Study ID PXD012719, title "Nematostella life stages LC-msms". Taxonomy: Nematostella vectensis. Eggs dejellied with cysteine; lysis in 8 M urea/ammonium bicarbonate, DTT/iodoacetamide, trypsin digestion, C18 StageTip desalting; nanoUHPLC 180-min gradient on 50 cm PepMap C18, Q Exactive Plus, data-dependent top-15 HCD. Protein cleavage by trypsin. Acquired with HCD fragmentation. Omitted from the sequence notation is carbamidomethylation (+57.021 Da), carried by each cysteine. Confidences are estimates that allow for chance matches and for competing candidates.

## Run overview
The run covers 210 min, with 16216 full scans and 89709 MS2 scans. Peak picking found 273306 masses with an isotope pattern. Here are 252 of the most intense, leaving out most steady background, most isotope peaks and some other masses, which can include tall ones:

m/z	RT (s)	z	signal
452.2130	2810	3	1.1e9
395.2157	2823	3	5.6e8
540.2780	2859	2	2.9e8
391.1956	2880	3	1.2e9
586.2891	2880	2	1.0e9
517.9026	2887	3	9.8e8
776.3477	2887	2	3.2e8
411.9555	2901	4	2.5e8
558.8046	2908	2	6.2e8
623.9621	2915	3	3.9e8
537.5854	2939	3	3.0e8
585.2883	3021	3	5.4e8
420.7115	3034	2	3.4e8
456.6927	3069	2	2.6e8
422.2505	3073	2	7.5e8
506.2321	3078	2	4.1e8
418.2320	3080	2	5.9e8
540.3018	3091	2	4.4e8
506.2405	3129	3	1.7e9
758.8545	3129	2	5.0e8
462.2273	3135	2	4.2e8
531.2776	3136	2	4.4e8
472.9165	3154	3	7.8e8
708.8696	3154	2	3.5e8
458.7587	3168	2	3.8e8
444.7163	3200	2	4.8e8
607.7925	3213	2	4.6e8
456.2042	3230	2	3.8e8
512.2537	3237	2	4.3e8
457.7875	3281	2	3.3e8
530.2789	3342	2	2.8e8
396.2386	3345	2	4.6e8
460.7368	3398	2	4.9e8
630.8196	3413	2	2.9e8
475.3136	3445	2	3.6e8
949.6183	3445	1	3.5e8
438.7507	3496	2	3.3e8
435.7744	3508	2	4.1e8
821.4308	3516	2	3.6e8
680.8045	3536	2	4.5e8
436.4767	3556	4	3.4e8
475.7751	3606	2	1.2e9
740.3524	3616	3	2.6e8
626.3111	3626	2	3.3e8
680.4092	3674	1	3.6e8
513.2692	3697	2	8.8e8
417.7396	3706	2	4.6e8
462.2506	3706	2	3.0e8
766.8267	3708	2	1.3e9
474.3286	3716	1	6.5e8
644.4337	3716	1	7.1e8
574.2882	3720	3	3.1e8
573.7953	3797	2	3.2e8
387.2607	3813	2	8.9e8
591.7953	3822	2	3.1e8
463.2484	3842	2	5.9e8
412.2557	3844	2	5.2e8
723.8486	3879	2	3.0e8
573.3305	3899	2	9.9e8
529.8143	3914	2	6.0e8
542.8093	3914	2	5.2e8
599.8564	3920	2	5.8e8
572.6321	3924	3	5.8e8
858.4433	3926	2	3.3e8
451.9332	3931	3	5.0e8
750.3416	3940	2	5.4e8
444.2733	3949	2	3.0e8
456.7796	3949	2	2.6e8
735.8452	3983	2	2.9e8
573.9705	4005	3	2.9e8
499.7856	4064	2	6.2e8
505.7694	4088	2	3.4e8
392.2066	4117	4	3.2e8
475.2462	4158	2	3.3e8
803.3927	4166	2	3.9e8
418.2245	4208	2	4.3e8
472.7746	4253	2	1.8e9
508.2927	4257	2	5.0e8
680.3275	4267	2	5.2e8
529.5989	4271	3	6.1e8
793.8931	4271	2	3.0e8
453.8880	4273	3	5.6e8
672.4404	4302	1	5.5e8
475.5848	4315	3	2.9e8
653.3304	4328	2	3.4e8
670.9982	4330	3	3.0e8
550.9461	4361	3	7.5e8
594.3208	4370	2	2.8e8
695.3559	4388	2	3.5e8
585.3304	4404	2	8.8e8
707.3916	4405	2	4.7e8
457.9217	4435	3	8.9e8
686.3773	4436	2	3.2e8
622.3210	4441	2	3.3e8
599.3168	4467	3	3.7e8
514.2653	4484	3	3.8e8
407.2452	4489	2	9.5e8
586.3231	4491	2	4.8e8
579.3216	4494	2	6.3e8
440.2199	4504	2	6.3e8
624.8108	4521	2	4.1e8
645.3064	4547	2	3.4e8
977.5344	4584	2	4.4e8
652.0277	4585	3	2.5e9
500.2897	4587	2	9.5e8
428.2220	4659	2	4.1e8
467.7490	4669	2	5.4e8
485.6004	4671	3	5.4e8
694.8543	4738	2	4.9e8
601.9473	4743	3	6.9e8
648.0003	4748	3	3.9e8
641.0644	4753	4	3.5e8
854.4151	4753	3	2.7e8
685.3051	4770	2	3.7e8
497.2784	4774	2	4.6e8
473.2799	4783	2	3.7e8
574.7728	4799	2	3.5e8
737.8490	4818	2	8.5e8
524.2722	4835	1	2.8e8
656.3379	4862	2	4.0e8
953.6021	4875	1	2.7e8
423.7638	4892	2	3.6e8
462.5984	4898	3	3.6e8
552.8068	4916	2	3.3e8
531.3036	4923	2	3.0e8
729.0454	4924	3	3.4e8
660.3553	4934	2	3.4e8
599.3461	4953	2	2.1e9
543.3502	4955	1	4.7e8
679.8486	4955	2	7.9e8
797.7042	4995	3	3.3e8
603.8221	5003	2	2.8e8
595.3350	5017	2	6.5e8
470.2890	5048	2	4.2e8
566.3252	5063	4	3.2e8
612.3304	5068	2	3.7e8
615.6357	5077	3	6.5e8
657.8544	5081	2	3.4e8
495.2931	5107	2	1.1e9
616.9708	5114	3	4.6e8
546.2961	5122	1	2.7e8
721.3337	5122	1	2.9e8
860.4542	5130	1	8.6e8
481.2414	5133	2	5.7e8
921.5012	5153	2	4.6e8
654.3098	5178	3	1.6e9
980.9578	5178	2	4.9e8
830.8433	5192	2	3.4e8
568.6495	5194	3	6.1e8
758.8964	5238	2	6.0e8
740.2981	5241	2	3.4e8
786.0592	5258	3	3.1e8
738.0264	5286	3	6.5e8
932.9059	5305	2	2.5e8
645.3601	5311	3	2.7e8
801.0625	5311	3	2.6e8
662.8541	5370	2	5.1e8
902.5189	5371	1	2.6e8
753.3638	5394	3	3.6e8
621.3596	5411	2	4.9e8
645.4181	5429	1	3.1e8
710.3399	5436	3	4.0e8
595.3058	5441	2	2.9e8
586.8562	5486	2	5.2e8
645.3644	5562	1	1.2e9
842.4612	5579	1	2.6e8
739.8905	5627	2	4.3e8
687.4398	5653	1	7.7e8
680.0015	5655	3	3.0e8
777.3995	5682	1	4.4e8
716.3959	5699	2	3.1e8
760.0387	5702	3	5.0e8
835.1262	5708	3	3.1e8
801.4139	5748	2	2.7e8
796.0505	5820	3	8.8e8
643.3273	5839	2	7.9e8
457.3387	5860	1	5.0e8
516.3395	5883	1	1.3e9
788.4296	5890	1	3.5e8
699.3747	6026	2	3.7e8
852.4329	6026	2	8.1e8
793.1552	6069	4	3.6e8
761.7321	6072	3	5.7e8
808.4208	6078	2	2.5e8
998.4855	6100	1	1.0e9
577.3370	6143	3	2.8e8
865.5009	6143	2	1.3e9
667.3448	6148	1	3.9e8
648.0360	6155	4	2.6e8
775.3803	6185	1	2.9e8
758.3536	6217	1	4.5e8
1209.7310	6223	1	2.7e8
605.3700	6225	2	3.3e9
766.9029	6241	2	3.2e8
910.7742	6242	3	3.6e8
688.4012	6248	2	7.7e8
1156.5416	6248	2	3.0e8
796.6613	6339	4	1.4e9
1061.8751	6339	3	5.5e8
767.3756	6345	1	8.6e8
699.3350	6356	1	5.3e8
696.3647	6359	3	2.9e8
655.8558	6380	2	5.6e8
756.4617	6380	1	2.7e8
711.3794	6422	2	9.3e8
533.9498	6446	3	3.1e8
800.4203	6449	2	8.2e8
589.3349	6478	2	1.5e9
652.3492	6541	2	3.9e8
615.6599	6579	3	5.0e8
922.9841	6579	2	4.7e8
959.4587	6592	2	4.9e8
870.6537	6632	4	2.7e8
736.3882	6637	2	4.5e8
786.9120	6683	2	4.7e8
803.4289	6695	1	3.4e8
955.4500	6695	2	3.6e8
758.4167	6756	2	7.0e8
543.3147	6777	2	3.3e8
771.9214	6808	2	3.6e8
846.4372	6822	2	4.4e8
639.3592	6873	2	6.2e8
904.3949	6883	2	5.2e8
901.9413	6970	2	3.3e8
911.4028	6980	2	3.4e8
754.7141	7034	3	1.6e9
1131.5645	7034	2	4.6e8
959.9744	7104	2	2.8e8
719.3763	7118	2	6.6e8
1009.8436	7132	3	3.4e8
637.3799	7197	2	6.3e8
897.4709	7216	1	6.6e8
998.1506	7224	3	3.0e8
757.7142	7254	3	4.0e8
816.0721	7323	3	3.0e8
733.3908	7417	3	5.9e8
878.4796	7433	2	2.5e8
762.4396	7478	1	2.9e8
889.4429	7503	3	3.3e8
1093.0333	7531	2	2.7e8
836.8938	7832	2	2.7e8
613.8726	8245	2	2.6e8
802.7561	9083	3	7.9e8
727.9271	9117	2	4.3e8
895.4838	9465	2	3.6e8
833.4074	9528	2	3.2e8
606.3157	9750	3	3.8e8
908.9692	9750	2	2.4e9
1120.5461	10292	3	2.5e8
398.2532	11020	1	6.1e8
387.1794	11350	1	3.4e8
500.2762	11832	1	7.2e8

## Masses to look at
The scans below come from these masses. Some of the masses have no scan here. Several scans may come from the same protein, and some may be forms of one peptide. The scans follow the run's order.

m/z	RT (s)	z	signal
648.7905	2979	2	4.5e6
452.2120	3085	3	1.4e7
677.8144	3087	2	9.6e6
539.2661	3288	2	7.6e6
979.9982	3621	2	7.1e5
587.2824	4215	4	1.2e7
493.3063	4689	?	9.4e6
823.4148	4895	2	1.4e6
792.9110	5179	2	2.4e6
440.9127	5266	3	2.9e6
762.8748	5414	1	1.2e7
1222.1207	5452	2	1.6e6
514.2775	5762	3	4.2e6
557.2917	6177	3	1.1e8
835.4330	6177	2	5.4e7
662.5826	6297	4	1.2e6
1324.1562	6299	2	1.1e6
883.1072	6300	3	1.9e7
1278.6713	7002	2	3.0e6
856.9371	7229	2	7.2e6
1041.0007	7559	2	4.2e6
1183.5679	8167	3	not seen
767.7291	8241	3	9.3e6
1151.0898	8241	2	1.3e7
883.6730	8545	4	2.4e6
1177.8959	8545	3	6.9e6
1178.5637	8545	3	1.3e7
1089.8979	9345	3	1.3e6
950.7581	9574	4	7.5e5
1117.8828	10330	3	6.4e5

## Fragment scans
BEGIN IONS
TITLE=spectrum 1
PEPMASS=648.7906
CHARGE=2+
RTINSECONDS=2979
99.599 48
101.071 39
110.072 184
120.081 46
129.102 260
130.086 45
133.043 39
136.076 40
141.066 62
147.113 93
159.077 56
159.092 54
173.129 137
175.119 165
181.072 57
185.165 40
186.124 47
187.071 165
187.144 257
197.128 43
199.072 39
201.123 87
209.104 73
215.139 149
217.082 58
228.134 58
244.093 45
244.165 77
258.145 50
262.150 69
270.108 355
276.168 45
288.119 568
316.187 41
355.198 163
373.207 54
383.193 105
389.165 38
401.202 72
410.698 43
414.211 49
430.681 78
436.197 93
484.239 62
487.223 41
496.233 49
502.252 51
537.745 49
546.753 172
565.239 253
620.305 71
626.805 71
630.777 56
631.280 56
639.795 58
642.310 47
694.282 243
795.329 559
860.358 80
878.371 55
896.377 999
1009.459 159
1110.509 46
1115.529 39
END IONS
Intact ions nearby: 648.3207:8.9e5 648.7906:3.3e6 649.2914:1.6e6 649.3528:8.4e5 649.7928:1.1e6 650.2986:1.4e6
Interpretation: ADTLTTEECTR, probability 0.99
Source protein: Septin (NEMVEDRAFT_v1g172695, A7SP25)
Ions assigned:
175.119  y1
276.168  y2
436.197  y3
565.239  y4
694.282  y5
795.329  y6
896.377  y7
1009.459  y8
1110.509  y9
187.071  b2
288.119  b3
401.202  b4
502.252  b5
389.165  y6-H2O++
878.371  y7-H2O
496.233  y8-H2O++
546.753  y9-H2O++
270.108  b3-H2O
383.193  b4-H2O
484.239  b5-H2O
159.077  a2
373.207  a4
187.144  internal TL-CO
197.128  internal TL-H2O
199.072  internal DT-H2O
215.139  internal TL
217.082  internal DT
316.187  internal TLT
133.043  Imm-C(cam)

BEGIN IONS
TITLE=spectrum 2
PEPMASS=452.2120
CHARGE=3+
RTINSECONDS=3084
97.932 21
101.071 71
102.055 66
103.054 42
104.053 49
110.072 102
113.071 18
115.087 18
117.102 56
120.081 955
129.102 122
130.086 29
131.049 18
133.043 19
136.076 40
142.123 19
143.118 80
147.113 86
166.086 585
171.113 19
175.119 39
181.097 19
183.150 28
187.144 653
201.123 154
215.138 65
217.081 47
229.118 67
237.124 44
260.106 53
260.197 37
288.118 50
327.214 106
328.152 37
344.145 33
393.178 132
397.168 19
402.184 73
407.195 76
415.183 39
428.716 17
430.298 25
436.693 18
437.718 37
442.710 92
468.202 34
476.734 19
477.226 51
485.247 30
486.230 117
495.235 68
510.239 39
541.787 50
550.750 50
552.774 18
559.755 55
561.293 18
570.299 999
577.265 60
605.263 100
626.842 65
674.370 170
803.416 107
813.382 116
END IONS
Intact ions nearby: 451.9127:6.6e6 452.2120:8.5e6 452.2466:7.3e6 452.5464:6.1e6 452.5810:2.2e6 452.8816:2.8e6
Interpretation: VCHAHPTVSEAF, probability 0.99
Source protein: Dihydrolipoyl dehydrogenase (NEMVEDRAFT_v1g177276, A7RFT6)
Ions assigned:
166.086  y1
237.124  y2
260.106  b2
397.168  b3
468.202  b4
605.263  b5
402.184  b7++
495.235  b9++
559.755  b10++
393.178  b7-H2O++
442.710  b8-H2O++
486.230  b9-H2O++
550.750  b10-H2O++
577.265  a5
288.118  internal SEA
102.055  Imm-E
110.072  Imm-H
120.081  Imm-F
133.043  Imm-C(cam)

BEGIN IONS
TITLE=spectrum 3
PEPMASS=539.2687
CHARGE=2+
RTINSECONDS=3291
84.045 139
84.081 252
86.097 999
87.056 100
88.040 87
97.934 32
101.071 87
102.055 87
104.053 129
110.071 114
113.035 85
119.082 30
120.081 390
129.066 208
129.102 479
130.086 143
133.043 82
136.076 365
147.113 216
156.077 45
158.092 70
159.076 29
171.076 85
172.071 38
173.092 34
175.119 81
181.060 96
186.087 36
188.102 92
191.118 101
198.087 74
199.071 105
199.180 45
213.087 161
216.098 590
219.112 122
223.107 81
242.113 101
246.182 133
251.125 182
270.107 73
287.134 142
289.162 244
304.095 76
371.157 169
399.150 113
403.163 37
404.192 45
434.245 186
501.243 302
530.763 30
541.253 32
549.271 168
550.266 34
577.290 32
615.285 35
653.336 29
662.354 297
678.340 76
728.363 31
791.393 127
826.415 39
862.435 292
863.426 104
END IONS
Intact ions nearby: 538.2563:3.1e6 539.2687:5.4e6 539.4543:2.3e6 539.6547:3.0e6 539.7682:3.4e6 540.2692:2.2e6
Interpretation: TNAEIDGMVK, probability 0.99
Source protein: Dihydrolipoyl dehydrogenase (NEMVEDRAFT_v1g177276, A7RFT6)
Ions assigned:
147.113  y1
246.182  y2
434.245  y4
549.271  y5
662.354  y6
791.393  y7
862.435  y8
216.098  b2
287.134  b3
129.102  y1-H2O
130.086  y1-NH3
198.087  b2-H2O
199.071  b2-NH3
270.107  b3-NH3
399.150  b4-NH3
188.102  a2
158.092  internal NA-CO
186.087  internal NA
304.095  internal DGM
403.163  internal DGMV
84.045  Imm-E-H2O
84.081  Imm-K-NH3
86.097  Imm-L/I
87.056  Imm-N
88.040  Imm-D
102.055  Imm-E
104.053  Imm-M

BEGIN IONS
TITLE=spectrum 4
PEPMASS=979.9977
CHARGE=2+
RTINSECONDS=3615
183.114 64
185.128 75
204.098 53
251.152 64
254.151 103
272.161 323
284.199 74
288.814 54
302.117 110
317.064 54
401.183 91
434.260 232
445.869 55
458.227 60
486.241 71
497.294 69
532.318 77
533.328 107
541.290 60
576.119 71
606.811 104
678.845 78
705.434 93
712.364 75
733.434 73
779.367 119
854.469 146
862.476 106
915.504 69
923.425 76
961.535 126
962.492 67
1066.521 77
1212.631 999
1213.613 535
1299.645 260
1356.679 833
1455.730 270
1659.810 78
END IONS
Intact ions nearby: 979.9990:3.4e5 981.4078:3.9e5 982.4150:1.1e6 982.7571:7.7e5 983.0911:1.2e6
Interpretation: LASMTVGSPSSSPSHVSLSK, probability 0.90
Source protein: Septin (NEMVEDRAFT_v1g172695, A7SP25)
Ions assigned:
434.260  y4
533.328  y5
854.469  y8
1212.631  y12
606.811  y12++
1299.645  y13
1356.679  y14
678.845  y14++
1455.730  y15
185.128  b2
272.161  b3
254.151  b3-H2O
486.241  b5-H2O

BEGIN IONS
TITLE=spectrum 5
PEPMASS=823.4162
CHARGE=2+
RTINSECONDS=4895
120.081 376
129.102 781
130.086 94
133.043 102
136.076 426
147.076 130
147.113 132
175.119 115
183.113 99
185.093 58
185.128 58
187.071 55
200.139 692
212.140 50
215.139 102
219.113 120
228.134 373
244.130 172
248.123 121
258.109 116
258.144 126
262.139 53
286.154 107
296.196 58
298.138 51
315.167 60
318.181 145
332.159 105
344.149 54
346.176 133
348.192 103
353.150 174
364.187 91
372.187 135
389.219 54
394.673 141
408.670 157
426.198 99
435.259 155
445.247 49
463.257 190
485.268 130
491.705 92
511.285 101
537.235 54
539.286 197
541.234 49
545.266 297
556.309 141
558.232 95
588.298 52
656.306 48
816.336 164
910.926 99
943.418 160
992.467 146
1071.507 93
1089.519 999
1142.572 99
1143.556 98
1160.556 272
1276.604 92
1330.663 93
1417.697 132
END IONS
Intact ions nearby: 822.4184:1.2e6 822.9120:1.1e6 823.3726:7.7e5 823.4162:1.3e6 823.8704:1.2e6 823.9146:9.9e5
Interpretation: NISGLAPPASTTSWDK via the M+1 peak, probability 0.99
Source protein: DZIP3-like HEPN domain-containing protein (NEMVEDRAFT_v1g248040, A7SY36)
Ions assigned:
147.113  y1
262.139  y2
992.467  y9
1089.519  y10
545.266  y10++
1160.556  y11
1330.663  y13
1417.697  y14
228.134  b2
315.167  b3
372.187  b4
485.268  b5
556.309  b6
129.102  y1-H2O
130.086  y1-NH3
244.130  y2-H2O
1071.507  y10-H2O
298.138  b3-NH3
539.286  b6-NH3
200.139  a2
185.128  internal LA
258.144  internal ISG

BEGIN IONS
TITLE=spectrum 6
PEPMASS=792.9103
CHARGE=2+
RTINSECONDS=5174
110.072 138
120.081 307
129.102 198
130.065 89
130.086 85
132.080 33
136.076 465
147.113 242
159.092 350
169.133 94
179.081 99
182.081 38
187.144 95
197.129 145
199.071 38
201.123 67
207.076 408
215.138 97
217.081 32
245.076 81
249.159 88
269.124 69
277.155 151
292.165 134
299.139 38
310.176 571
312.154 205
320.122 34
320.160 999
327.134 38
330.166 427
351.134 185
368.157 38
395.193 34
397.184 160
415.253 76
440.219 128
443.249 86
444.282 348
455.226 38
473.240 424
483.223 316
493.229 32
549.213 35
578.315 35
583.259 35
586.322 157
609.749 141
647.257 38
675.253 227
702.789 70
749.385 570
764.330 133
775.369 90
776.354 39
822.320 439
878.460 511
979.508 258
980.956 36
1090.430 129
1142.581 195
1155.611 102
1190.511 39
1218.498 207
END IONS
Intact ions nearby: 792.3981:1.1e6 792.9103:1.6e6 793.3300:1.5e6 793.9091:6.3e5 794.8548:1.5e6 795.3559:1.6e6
Interpretation: LTDLYTPSSYPSIK, probability 0.99
Source protein: Septin (NEMVEDRAFT_v1g172695, A7SP25)
Ions assigned:
147.113  y1
444.282  y4
878.460  y8
979.508  y9
1142.581  y10
215.138  b2
330.166  b3
443.249  b4
129.102  y1-H2O
130.086  y1-NH3
197.129  b2-H2O
312.154  b3-H2O
187.144  a2
415.253  a4
493.229  internal TDLY
136.076  Imm-Y

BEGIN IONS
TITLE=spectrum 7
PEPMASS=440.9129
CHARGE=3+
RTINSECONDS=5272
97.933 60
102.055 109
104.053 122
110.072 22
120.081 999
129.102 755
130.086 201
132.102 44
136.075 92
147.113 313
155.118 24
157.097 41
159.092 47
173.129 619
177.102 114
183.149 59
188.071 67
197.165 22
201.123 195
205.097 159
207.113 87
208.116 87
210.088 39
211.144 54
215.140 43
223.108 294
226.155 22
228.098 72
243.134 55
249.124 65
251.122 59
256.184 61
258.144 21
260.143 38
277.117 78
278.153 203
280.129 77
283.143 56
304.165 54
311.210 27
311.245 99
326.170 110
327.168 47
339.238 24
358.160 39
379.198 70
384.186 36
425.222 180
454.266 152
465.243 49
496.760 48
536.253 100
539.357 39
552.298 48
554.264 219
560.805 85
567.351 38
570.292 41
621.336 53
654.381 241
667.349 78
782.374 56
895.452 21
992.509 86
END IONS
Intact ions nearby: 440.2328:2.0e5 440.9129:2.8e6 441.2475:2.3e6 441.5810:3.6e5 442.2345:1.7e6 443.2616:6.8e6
Interpretation: SLKPLDIEFMK, probability 0.99
Source protein: Septin (NEMVEDRAFT_v1g172695, A7SP25)
Ions assigned:
147.113  y1
278.153  y2
425.222  y3
554.264  y4
667.349  y5
782.374  y6
895.452  y7
992.509  y8
496.760  y8++
560.805  y9++
201.123  b2
539.357  b5
654.381  b6
129.102  y1-H2O
130.086  y1-NH3
260.143  y2-H2O
536.253  y4-H2O
552.298  y9-NH3++
311.210  b3-H2O
173.129  a2
183.149  internal PL-CO
211.144  internal PL
215.140  internal IE-CO
226.155  internal KP
243.134  internal IE
249.124  internal EF-CO
277.117  internal EF
326.170  internal PLD
339.238  internal LKP
358.160  internal DIE
454.266  internal KPLD
102.055  Imm-E
104.053  Imm-M
120.081  Imm-F

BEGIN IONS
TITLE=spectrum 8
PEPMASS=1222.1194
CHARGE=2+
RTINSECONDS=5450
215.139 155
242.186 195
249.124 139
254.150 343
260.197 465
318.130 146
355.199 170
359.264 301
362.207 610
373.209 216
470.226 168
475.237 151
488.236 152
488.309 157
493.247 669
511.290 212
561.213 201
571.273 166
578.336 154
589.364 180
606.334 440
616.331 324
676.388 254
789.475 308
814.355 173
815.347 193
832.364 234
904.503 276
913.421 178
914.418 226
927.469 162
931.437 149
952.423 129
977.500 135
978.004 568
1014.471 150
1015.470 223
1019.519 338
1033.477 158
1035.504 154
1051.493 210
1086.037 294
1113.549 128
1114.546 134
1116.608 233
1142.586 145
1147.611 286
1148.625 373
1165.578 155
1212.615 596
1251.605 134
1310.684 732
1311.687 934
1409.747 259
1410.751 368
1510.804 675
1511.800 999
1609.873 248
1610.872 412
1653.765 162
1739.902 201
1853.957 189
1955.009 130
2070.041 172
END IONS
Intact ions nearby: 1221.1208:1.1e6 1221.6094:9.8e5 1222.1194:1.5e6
Interpretation: GTITDTNEVTVYKDDLSTEVIK via the M+2 peak, probability 0.90 or GTITDTN(deam)EVTVYKDDLSTEVIK via the M+1 peak, probability 0.10
Either deamidation, or the instrument picked a heavier isotope.
Source protein: Dihydrolipoyl dehydrogenase (NEMVEDRAFT_v1g177276, A7RFT6)
Ions assigned (first sequence):
260.197  y2
359.264  y3
488.309  y4
589.364  y5
676.388  y6
789.475  y7
904.503  y8
1019.519  y9
1147.611  y10
1310.684  y11
1409.747  y12
1510.804  y13
1609.873  y14
977.500  y17++
373.209  b4
488.236  b5
832.364  b8
931.437  b9
242.186  y2-H2O
254.150  b3-H2O
355.199  b4-H2O
470.226  b5-H2O
571.273  b6-H2O
814.355  b8-H2O
815.347  b8-NH3
913.421  b9-H2O
914.418  b9-NH3
1014.471  b10-H2O
1015.470  b10-NH3
1113.549  b11-H2O
1114.546  b11-NH3
1033.477  b19-NH3++
1212.615  p-NH3++
215.139  internal TI
318.130  internal TDT
978.004  y17++ 13C
1311.687  y11 13C
1410.751  y12 13C
1511.800  y13 13C
1610.872  y14 13C

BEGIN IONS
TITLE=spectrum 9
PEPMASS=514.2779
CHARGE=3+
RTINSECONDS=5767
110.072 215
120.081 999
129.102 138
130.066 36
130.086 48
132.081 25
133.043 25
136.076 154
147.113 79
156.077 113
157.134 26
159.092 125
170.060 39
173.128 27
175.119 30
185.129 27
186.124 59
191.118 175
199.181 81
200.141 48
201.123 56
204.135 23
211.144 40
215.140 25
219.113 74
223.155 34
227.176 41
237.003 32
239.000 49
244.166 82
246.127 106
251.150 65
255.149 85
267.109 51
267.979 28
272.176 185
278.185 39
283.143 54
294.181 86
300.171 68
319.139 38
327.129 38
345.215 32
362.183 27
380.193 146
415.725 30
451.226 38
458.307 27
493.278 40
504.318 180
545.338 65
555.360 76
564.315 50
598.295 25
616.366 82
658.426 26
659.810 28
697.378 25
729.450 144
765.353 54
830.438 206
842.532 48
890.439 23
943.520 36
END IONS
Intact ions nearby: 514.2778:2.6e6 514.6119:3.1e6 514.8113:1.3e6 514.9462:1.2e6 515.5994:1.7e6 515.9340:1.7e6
Interpretation: FALEHLPNDPLFK, probability 0.99
Source protein: Citrate synthase (NEMVEDRAFT_v1g82156, A7RI62)
Ions assigned:
147.113  y1
294.181  y2
204.135  y3++
504.318  y4
830.438  y7
415.725  y7++
943.520  y8
697.378  y12++
219.113  b2
598.295  b5
129.102  y1-H2O
130.086  y1-NH3
191.118  a2
157.134  internal AL-CO
185.129  internal AL
211.144  internal LP
223.155  internal HL-CO
251.150  internal HL
267.109  internal EH
327.129  internal PND
362.183  internal LEH-H2O
380.193  internal LEH
451.226  internal ALEH
493.278  internal LEHL
110.072  Imm-H
120.081  Imm-F

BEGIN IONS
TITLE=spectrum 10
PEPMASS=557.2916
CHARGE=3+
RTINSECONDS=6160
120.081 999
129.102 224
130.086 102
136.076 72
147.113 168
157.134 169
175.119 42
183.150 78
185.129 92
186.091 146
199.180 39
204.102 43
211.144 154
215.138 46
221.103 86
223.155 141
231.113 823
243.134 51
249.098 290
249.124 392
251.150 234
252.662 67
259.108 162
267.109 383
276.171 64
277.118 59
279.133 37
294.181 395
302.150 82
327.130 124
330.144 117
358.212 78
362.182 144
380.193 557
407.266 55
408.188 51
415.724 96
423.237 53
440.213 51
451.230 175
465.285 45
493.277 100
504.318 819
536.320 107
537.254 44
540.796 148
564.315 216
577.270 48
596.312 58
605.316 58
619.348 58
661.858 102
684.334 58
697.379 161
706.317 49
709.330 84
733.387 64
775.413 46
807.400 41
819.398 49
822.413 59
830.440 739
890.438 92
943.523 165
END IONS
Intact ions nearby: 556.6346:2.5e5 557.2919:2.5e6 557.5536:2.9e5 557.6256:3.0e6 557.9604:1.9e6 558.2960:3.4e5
Compared with scan 9, this peptide measures about 129.04 Da heavier. Shared peaks include that scan's y1, y2, y4, y7, y7++, y8 and y12++.
Interpretation: EFALEHLPNDPLFK, probability 0.99
Source protein: Citrate synthase (NEMVEDRAFT_v1g82156, A7RI62)
Ions assigned:
147.113  y1
294.181  y2
407.266  y3
504.318  y4
252.662  y4++
619.348  y5
733.387  y6
830.440  y7
415.724  y7++
943.523  y8
540.796  y9++
605.316  y10++
661.858  y11++
697.379  y12++
277.118  b2
129.102  y1-H2O
130.086  y1-NH3
276.171  y2-H2O
596.312  y10-H2O++
259.108  b2-H2O
330.144  b3-H2O
709.330  b6-H2O
822.413  b7-H2O
249.124  a2
157.134  internal AL-CO
183.150  internal LP-CO
185.129  internal AL
211.144  internal LP
215.138  internal LE-CO
223.155  internal HL-CO
243.134  internal LE
249.098  internal EH-H2O
251.150  internal HL
267.109  internal EH
327.130  internal PND
358.212  internal PLF
362.182  internal LEH-H2O
380.193  internal LEH
440.213  internal LPND
451.230  internal ALEH
493.277  internal LEHL
684.334  internal PNDPLF
120.081  Imm-F

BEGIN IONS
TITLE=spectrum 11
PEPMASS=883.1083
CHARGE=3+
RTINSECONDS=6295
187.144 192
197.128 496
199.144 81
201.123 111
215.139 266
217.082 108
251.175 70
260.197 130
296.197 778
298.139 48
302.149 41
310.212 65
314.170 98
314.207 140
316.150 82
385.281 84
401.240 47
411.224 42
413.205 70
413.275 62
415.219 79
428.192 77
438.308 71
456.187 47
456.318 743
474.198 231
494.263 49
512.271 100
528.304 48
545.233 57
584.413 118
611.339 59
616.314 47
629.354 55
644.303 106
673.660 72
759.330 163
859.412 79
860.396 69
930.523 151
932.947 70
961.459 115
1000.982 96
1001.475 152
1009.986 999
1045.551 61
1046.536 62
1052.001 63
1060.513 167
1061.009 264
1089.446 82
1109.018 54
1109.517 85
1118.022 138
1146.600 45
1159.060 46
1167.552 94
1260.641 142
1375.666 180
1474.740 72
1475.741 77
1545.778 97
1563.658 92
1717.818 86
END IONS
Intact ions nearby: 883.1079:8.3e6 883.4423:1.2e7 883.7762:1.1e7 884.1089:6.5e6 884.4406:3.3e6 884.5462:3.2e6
Interpretation: LTVVDTPGFGDAVDNTDCWKPVIK, probability 0.99
Source protein: Septin (NEMVEDRAFT_v1g172695, A7SP25)
Ions assigned:
260.197  y2
456.318  y4
584.413  y5
930.523  y7
1045.551  y8
1146.600  y9
1260.641  y10
1375.666  y11
1474.740  y12
1545.778  y13
859.412  y15++
932.947  y16++
961.459  y17++
1009.986  y18++
1060.513  y19++
1118.022  y20++
1167.552  y21++
215.139  b2
314.207  b3
413.275  b4
528.304  b5
629.354  b6
438.308  y4-H2O
1000.982  y18-H2O++
1001.475  y18-NH3++
1052.001  y19-NH3++
1109.018  y20-H2O++
1109.517  y20-NH3++
197.128  b2-H2O
296.197  b3-H2O
611.339  b6-H2O
187.144  a2
385.281  a4
199.144  internal VV
201.123  internal TV
217.082  internal DT
298.139  internal VDT-H2O
302.149  internal PGF
310.212  internal PVI
314.170  internal VVD
316.150  internal VDT
413.205  internal VDTP
415.219  internal TVVD
474.198  internal PGFGD
545.233  internal PGFGDA
1061.009  y19++ 13C
1475.741  y12 13C

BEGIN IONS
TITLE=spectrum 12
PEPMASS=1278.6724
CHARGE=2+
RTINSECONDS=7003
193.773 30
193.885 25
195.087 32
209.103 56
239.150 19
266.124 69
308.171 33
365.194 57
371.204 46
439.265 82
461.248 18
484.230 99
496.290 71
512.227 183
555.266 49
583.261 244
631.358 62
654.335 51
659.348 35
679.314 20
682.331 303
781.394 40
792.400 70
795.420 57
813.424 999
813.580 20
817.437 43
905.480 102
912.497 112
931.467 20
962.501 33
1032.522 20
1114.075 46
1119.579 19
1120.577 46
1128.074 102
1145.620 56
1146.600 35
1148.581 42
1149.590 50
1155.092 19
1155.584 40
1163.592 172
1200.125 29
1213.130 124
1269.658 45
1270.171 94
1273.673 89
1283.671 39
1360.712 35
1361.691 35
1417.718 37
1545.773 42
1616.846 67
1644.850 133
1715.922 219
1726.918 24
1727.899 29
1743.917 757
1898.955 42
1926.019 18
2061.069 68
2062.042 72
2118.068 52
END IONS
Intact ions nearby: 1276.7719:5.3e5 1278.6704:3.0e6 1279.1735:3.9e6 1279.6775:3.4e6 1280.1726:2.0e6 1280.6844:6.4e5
Interpretation: VRDFIWNTLQSGQVVPGYGHAVL, probability 0.99
Source protein: Citrate synthase (NEMVEDRAFT_v1g82156, A7RI62)
Ions assigned:
439.265  y4
496.290  y5
659.348  y6
813.424  y8
912.497  y9
1283.671  y13
1926.019  y18
371.204  b3
631.358  b5
817.437  b6
931.467  b7
1032.522  b8
1145.620  b9
1273.673  b10
1360.712  b11
1417.718  b12
1545.773  b13
1644.850  b14
1743.917  b15
2061.069  b18
2118.068  b19
1128.074  b20++
1163.592  b21++
1213.130  b22++
239.150  b2-NH3
1726.918  b15-NH3
1119.579  b20-NH3++
1155.092  b21-NH3++
1616.846  a14
1715.922  a15
1269.658  p-H2O++
1270.171  p-NH3++
195.087  internal GH
209.103  internal HA
266.124  internal GHA
308.171  internal HAV
365.194  internal GHAV
512.227  internal PGYGH
583.261  internal PGYGHA
1155.584  b21-NH3++ 13C

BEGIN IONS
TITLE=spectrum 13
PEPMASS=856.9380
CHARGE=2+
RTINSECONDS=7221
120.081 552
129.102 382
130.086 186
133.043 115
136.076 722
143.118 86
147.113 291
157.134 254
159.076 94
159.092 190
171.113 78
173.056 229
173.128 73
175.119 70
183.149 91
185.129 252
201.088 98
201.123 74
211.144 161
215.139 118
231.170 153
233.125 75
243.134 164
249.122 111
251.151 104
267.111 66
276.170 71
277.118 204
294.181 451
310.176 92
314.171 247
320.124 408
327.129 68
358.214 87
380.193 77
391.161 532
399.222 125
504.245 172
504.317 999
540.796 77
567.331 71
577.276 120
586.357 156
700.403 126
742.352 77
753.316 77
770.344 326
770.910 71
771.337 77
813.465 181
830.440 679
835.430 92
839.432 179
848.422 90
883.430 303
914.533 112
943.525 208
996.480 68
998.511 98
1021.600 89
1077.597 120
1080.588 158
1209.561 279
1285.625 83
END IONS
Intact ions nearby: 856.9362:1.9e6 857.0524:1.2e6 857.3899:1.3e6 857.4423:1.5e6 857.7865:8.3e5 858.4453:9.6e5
Compared with scan 10, this peptide measures about 43.01 Da heavier. Recurring here: scan 10's y1, y2, y4, y7, y8 and y9++. Moved by the same mass: that scan's b2 to 320.124.
Interpretation: (carb)-EFALEHLPNDPLFK, probability 0.90
Source protein: Citrate synthase (NEMVEDRAFT_v1g82156, A7RI62)
Ions assigned:
147.113  y1
294.181  y2
504.317  y4
830.440  y7
943.525  y8
1080.588  y9
540.796  y9++
770.910  y13++
173.056  b1
320.124  b2
391.161  b3
504.245  b4
770.344  b6
883.430  b7
1209.561  b10
129.102  y1-H2O
130.086  y1-NH3
276.170  y2-H2O
742.352  a6
848.422  p-NH3++
157.134  internal AL-CO
183.149  internal LP-CO
185.129  internal AL
211.144  internal LP
215.139  internal LE-CO
243.134  internal LE
251.151  internal HL
267.111  internal EH
314.171  internal ALE
327.129  internal PND
358.214  internal PLF
380.193  internal LEH
120.081  Imm-F

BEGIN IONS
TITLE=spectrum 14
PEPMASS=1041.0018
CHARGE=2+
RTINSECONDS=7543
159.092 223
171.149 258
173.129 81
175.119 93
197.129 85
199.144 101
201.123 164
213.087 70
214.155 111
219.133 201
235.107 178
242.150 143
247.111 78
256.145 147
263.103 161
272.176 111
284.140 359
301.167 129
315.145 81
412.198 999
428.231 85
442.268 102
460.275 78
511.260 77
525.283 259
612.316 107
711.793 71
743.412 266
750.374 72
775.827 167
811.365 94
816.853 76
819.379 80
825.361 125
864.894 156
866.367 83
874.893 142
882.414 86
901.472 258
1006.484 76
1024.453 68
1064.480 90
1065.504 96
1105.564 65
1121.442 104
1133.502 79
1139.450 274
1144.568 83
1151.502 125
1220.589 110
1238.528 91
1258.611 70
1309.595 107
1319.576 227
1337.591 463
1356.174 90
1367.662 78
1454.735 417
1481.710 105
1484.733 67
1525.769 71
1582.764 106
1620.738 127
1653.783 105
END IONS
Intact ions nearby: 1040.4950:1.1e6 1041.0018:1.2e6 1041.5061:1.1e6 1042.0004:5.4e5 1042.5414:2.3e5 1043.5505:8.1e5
Interpretation: WLQATNFDVQQAEDIFR, probability 0.90
Source protein: SEC14-like protein 2 (NEMVEDRAFT_v1g110929, A7SAF0)
Ions assigned:
175.119  y1
750.374  y6
1006.484  y8
1105.564  y9
1220.589  y10
1367.662  y11
1481.710  y12
1582.764  y13
1653.783  y14
428.231  b3
882.414  y15-H2O++
272.176  a2
159.092  Imm-W

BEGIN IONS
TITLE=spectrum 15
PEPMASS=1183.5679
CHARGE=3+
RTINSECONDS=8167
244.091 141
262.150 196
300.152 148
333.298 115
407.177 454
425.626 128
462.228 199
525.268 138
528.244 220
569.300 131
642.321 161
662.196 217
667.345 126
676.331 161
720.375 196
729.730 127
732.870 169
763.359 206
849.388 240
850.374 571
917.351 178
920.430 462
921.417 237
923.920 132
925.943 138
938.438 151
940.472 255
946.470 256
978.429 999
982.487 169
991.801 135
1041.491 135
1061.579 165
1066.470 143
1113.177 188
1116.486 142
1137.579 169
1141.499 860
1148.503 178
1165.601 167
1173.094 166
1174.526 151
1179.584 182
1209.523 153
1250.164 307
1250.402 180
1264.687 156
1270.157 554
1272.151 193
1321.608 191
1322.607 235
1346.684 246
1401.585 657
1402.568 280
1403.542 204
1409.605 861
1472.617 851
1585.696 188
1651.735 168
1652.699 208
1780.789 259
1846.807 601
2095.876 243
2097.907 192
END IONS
Interpretation: LLGVHM(ox)ICPGAGELINEAALAMEYGASCEDIAR via the M+1 peak, probability 0.75 or LLGVHM(ox)ICPGAGELIN(deam)EAALAMEYGASCEDIAR, probability 0.10
Either deamidation, or the instrument picked a heavier isotope.
Source protein: Dihydrolipoyl dehydrogenase (NEMVEDRAFT_v1g177276, A7RFT6)
Ions assigned (first sequence):
850.374  y7
921.417  y8
978.429  y9
1141.499  y10
1401.585  y12
1472.617  y13
1585.696  y14
940.472  b8
1165.601  b11
676.331  b13++
732.870  b14++
946.470  b18++
1651.735  b31++
525.268  internal PGAGEL

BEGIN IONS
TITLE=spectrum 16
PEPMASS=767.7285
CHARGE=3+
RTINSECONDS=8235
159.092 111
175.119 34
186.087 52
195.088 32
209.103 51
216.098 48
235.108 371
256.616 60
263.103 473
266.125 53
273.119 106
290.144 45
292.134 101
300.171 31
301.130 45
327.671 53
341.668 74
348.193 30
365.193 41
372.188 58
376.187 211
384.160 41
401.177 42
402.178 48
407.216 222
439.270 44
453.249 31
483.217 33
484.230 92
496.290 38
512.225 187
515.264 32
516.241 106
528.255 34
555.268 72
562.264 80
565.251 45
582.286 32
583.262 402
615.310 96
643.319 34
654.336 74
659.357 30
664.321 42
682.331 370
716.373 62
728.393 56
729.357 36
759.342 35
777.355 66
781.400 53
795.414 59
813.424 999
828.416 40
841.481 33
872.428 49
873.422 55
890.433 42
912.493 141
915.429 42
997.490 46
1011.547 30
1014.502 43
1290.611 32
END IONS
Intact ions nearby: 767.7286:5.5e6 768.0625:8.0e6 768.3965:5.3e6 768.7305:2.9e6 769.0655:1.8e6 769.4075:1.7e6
Compared with scan 12, the neutral mass is about 255.17 Da lighter. Shared peaks include scan 12's y4, y5, y6, y8 and y9. Shifted by that mass: scan 12's b5 to 376.187 (b3 here), b6 to 562.264 (b4 here), b8 to 777.355 (b6 here), b9 to 890.433 (b7 here), b13 to 1290.611 (b11 here).
Interpretation: DFIWNTLQSGQVVPGYGHAVL, probability 0.99
Source protein: Citrate synthase (NEMVEDRAFT_v1g82156, A7RI62)
Ions assigned:
439.270  y4
496.290  y5
659.357  y6
716.373  y7
813.424  y8
407.216  y8++
912.493  y9
263.103  b2
376.187  b3
562.264  b4
777.355  b6
890.433  b7
1290.611  b11
759.342  b6-H2O
872.428  b7-H2O
873.422  b7-NH3
235.108  a2
348.193  a3
186.087  internal GQ
195.088  internal GH
209.103  internal HA
216.098  internal NT
266.125  internal GHA
273.119  internal QSG
300.171  internal IW
301.130  internal WN
365.193  internal GHAV
372.188  internal SGQV
401.177  internal QSGQ
402.178  internal WNT
512.225  internal PGYGH
515.264  internal IWNT
583.262  internal PGYGHA
159.092  Imm-W

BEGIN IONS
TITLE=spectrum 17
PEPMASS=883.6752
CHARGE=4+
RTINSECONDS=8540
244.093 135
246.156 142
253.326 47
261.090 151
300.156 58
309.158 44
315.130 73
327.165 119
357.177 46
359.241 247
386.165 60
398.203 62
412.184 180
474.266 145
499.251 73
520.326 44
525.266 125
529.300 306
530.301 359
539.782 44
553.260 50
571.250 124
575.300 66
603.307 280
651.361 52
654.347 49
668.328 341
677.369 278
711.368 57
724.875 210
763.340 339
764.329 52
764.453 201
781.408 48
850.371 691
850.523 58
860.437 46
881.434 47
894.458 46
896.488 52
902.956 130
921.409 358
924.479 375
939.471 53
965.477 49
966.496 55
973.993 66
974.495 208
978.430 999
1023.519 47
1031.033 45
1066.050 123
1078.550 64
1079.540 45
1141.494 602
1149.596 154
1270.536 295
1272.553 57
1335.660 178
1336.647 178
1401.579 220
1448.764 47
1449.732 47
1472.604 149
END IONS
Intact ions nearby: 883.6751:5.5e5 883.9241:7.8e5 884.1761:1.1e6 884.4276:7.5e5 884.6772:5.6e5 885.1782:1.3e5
Interpretation: LLGVHMICPGAGELINEAALAMEYGASCEDIAR, probability 0.99
Source protein: Dihydrolipoyl dehydrogenase (NEMVEDRAFT_v1g177276, A7RFT6)
Ions assigned:
246.156  y2
359.241  y3
474.266  y4
603.307  y5
763.340  y6
850.371  y7
921.409  y8
978.430  y9
1141.494  y10
571.250  y10++
1270.536  y11
1401.579  y12
1472.604  y13
520.326  b5
651.361  b6
764.453  b7
924.479  b8
1078.550  b10
539.782  b10++
1149.596  b11
575.300  b11++
1335.660  b13
668.328  b13++
724.875  b14++
781.408  b15++
902.956  b17++
973.993  b19++
1066.050  b21++
894.458  b17-NH3++
965.477  b19-NH3++
896.488  a8
244.093  internal NE
261.090  internal ME
300.156  internal GEL
315.130  internal NEA
357.177  internal INE
386.165  internal NEAA
412.184  internal PGAGE
525.266  internal PGAGEL

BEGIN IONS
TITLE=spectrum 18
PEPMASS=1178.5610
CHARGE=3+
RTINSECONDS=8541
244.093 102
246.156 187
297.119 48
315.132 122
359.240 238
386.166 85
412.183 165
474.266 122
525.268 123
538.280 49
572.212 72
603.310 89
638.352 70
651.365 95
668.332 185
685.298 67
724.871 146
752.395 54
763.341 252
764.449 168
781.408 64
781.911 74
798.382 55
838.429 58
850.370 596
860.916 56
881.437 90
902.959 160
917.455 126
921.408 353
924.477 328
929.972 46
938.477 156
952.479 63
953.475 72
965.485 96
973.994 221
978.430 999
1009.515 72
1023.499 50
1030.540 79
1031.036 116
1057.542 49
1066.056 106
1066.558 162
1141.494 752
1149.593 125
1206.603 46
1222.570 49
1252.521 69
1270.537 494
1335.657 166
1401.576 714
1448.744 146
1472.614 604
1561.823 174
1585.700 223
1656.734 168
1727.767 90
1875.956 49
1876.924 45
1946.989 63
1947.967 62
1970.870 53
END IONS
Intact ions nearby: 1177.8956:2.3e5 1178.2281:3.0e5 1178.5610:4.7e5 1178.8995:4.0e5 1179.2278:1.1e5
Interpretation: LLGVHMICPGAGELINEAALAMEYGASCEDIAR via the M+2 peak, probability 0.99
Source protein: Dihydrolipoyl dehydrogenase (NEMVEDRAFT_v1g177276, A7RFT6)
Ions assigned:
246.156  y2
359.240  y3
474.266  y4
603.310  y5
763.341  y6
850.370  y7
921.408  y8
978.430  y9
1141.494  y10
1270.537  y11
1401.576  y12
1472.614  y13
1585.700  y14
1656.734  y15
1727.767  y16
1970.870  y18
651.365  b6
764.449  b7
924.477  b8
1149.593  b11
1206.603  b12
1335.657  b13
668.332  b13++
1448.744  b14
724.871  b14++
1561.823  b15
781.408  b15++
838.429  b16++
902.959  b17++
1875.956  b18
938.477  b18++
1946.989  b19
973.994  b19++
1030.540  b20++
1066.056  b21++
1252.521  y11-H2O
929.972  b18-NH3++
965.485  b19-NH3++
1057.542  b21-NH3++
244.093  internal NE
297.119  internal NEA-H2O
315.132  internal NEA
386.166  internal NEAA
412.183  internal PGAGE
525.268  internal PGAGEL
781.911  b15++ 13C
1031.036  b20++ 13C
1066.558  b21++ 13C

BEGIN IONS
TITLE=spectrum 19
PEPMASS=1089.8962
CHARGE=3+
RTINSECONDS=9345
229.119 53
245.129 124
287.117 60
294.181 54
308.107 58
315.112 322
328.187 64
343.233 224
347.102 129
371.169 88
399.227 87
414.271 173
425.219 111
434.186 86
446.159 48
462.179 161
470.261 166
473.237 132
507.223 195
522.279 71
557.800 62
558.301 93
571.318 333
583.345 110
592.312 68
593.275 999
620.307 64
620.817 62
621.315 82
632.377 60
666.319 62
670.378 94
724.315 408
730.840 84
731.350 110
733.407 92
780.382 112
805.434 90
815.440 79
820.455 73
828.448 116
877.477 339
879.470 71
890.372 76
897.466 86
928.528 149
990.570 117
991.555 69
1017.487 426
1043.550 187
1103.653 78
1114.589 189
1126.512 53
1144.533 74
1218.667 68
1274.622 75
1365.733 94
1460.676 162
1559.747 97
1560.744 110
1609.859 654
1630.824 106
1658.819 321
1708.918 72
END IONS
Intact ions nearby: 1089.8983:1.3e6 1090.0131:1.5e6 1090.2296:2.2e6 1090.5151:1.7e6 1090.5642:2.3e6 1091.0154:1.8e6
Interpretation: RIETAPFLDACGEVVPFFDLLGSTAFAPVK, probability 0.99
Source protein: Glycolipid transfer protein domain-containing protein (NEMVEDRAFT_v1g166581, A7S549)
Ions assigned:
343.233  y3
414.271  y4
632.377  y6
820.455  y8
877.477  y9
990.570  y10
1103.653  y11
1218.667  y12
1365.733  y13
1609.859  y15
805.434  y15++
1708.918  y16
571.318  b5
815.440  b7
928.528  b8
1043.550  b9
522.279  b9++
1114.589  b10
557.800  b10++
1274.622  b11
666.319  b12++
1460.676  b13
730.840  b13++
1559.747  b14
780.382  b14++
1658.819  b15
1630.824  a15
229.119  internal LD
245.129  internal PF
328.187  internal EVV
347.102  internal DAC
473.237  internal PFLD
507.223  internal PFFD
620.307  internal PFFDL
1560.744  b14 13C

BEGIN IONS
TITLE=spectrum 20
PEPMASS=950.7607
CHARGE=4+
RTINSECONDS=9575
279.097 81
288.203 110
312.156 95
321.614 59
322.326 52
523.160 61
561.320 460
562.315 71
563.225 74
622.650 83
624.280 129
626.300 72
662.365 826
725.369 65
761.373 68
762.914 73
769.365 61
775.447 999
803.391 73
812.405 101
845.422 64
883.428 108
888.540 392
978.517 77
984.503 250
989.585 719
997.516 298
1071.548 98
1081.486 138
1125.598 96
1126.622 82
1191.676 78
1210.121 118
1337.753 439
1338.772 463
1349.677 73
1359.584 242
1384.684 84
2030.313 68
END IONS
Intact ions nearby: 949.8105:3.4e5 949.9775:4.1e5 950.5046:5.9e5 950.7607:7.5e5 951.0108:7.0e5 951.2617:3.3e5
Interpretation: VLKPPQWDILFPKSGPPTTAEDYDITLLTCLLR via the M+2 peak, probability 0.55
Source protein: DZIP3-like HEPN domain-containing protein (NEMVEDRAFT_v1g248040, A7SY36), if the peptide is right
Ions assigned:
288.203  y2
561.320  y4
662.365  y5
775.447  y6
888.540  y7
989.585  y8
1337.753  b11
279.097  internal DY
624.280  internal PPQWD

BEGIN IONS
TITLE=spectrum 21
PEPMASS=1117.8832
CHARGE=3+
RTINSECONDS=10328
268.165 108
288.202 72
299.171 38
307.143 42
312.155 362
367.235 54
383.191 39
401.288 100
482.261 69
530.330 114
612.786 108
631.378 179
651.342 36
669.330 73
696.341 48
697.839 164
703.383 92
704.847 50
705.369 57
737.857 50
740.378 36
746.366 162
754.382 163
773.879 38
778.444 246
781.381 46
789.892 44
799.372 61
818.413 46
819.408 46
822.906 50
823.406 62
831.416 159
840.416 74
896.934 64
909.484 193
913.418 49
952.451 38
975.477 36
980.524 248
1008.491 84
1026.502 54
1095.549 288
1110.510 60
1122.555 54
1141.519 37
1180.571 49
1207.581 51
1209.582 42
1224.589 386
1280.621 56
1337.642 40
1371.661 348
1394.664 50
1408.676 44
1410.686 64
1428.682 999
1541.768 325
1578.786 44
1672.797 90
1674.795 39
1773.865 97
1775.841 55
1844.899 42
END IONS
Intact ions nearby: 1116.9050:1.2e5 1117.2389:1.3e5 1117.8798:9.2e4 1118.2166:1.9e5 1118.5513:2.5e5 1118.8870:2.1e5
Interpretation: VAPVDPNKDWSANLATMLGFEDAMFTELLR, probability 0.99
Source protein: Citrate synthase (NEMVEDRAFT_v1g82156, A7RI62)
Ions assigned:
288.202  y2
401.288  y3
530.330  y4
631.378  y5
778.444  y6
909.484  y7
980.524  y8
1095.549  y9
1224.589  y10
1371.661  y11
1428.682  y12
1541.768  y13
1672.797  y14
1773.865  y15
1844.899  y16
268.165  b3
367.235  b4
482.261  b5
1122.555  b10
1209.582  b11
1280.621  b12
1394.664  b13
697.839  b13++
754.382  b14++
1578.786  b15
789.892  b15++
840.416  b16++
1207.581  y10-NH3
1410.686  y12-H2O
781.381  b15-NH3++
831.416  b16-H2O++
896.934  b17-H2O++
299.171  internal ANL
312.155  internal PVD
383.191  internal APVD
651.342  internal PVDPNK

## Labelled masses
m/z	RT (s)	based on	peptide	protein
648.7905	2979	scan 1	ADTLTTEECTR	Septin (A7SP25)
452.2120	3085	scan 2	VCHAHPTVSEAF	Dihydrolipoyl dehydrogenase (A7RFT6)
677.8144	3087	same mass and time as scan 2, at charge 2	VCHAHPTVSEAF	Dihydrolipoyl dehydrogenase (A7RFT6)
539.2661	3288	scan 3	TNAEIDGMVK	Dihydrolipoyl dehydrogenase (A7RFT6)
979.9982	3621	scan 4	LASMTVGSPSSSPSHVSLSK	Septin (A7SP25)
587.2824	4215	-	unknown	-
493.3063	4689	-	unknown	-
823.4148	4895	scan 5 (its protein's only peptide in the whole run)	NISGLAPPASTTSWDK via the M+1 peak	DZIP3-like HEPN domain-containing protein (A7SY36) (rests on one peptide)
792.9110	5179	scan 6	LTDLYTPSSYPSIK	Septin (A7SP25)
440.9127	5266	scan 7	SLKPLDIEFMK	Septin (A7SP25)
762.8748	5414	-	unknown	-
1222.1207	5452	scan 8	GTITDTNEVTVYKDDLSTEVIK via the M+2 peak	Dihydrolipoyl dehydrogenase (A7RFT6)
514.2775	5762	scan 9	FALEHLPNDPLFK	Citrate synthase (A7RI62)
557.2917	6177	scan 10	EFALEHLPNDPLFK	Citrate synthase (A7RI62)
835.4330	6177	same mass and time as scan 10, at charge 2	EFALEHLPNDPLFK	Citrate synthase (A7RI62)
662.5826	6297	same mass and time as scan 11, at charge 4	LTVVDTPGFGDAVDNTDCWKPVIK	Septin (A7SP25)
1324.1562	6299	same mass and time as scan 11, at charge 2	LTVVDTPGFGDAVDNTDCWKPVIK	Septin (A7SP25)
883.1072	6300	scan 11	LTVVDTPGFGDAVDNTDCWKPVIK	Septin (A7SP25)
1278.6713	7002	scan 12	VRDFIWNTLQSGQVVPGYGHAVL	Citrate synthase (A7RI62)
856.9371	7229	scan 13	(carb)-EFALEHLPNDPLFK	Citrate synthase (A7RI62)
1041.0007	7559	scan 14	WLQATNFDVQQAEDIFR	SEC14-like protein 2 (A7SAF0)
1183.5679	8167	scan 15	LLGVHM(ox)ICPGAGELINEAALAMEYGASCEDIAR via the M+1 peak (uncertain)	Dihydrolipoyl dehydrogenase (A7RFT6)
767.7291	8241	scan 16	DFIWNTLQSGQVVPGYGHAVL	Citrate synthase (A7RI62)
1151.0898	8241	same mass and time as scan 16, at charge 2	DFIWNTLQSGQVVPGYGHAVL	Citrate synthase (A7RI62)
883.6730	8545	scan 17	LLGVHMICPGAGELINEAALAMEYGASCEDIAR	Dihydrolipoyl dehydrogenase (A7RFT6)
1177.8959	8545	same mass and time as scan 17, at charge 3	LLGVHMICPGAGELINEAALAMEYGASCEDIAR	Dihydrolipoyl dehydrogenase (A7RFT6)
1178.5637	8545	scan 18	LLGVHMICPGAGELINEAALAMEYGASCEDIAR via the M+2 peak	Dihydrolipoyl dehydrogenase (A7RFT6)
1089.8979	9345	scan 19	RIETAPFLDACGEVVPFFDLLGSTAFAPVK	Glycolipid transfer protein domain-containing protein (A7S549)
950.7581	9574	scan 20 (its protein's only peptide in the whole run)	VLKPPQWDILFPKSGPPTTAEDYDITLLTCLLR via the M+2 peak (uncertain)	DZIP3-like HEPN domain-containing protein (A7SY36), if the peptide is right (rests on one peptide)
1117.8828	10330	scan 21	VAPVDPNKDWSANLATMLGFEDAMFTELLR	Citrate synthase (A7RI62)

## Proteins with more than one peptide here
- Scans 1, 4, 6, 7 and 11: 5 peptides of Septin (NEMVEDRAFT_v1g172695, A7SP25). These scans cover residues 46-59, 84-107, 146-156, 171-181 and 290-309 of its 428 residues.
- Scans 2, 3, 8, 15, 17 and 18: 4 peptides of Dihydrolipoyl dehydrogenase (NEMVEDRAFT_v1g177276, A7RFT6). These scans cover residues 156-177, 433-442 and 452-496 of its 511 residues.
- Scans 9, 10, 12, 13, 16 and 21: 5 peptides of Citrate synthase (NEMVEDRAFT_v1g82156, A7RI62). These scans cover residues 195-224, 296-318 and 330-343 of its 431 residues.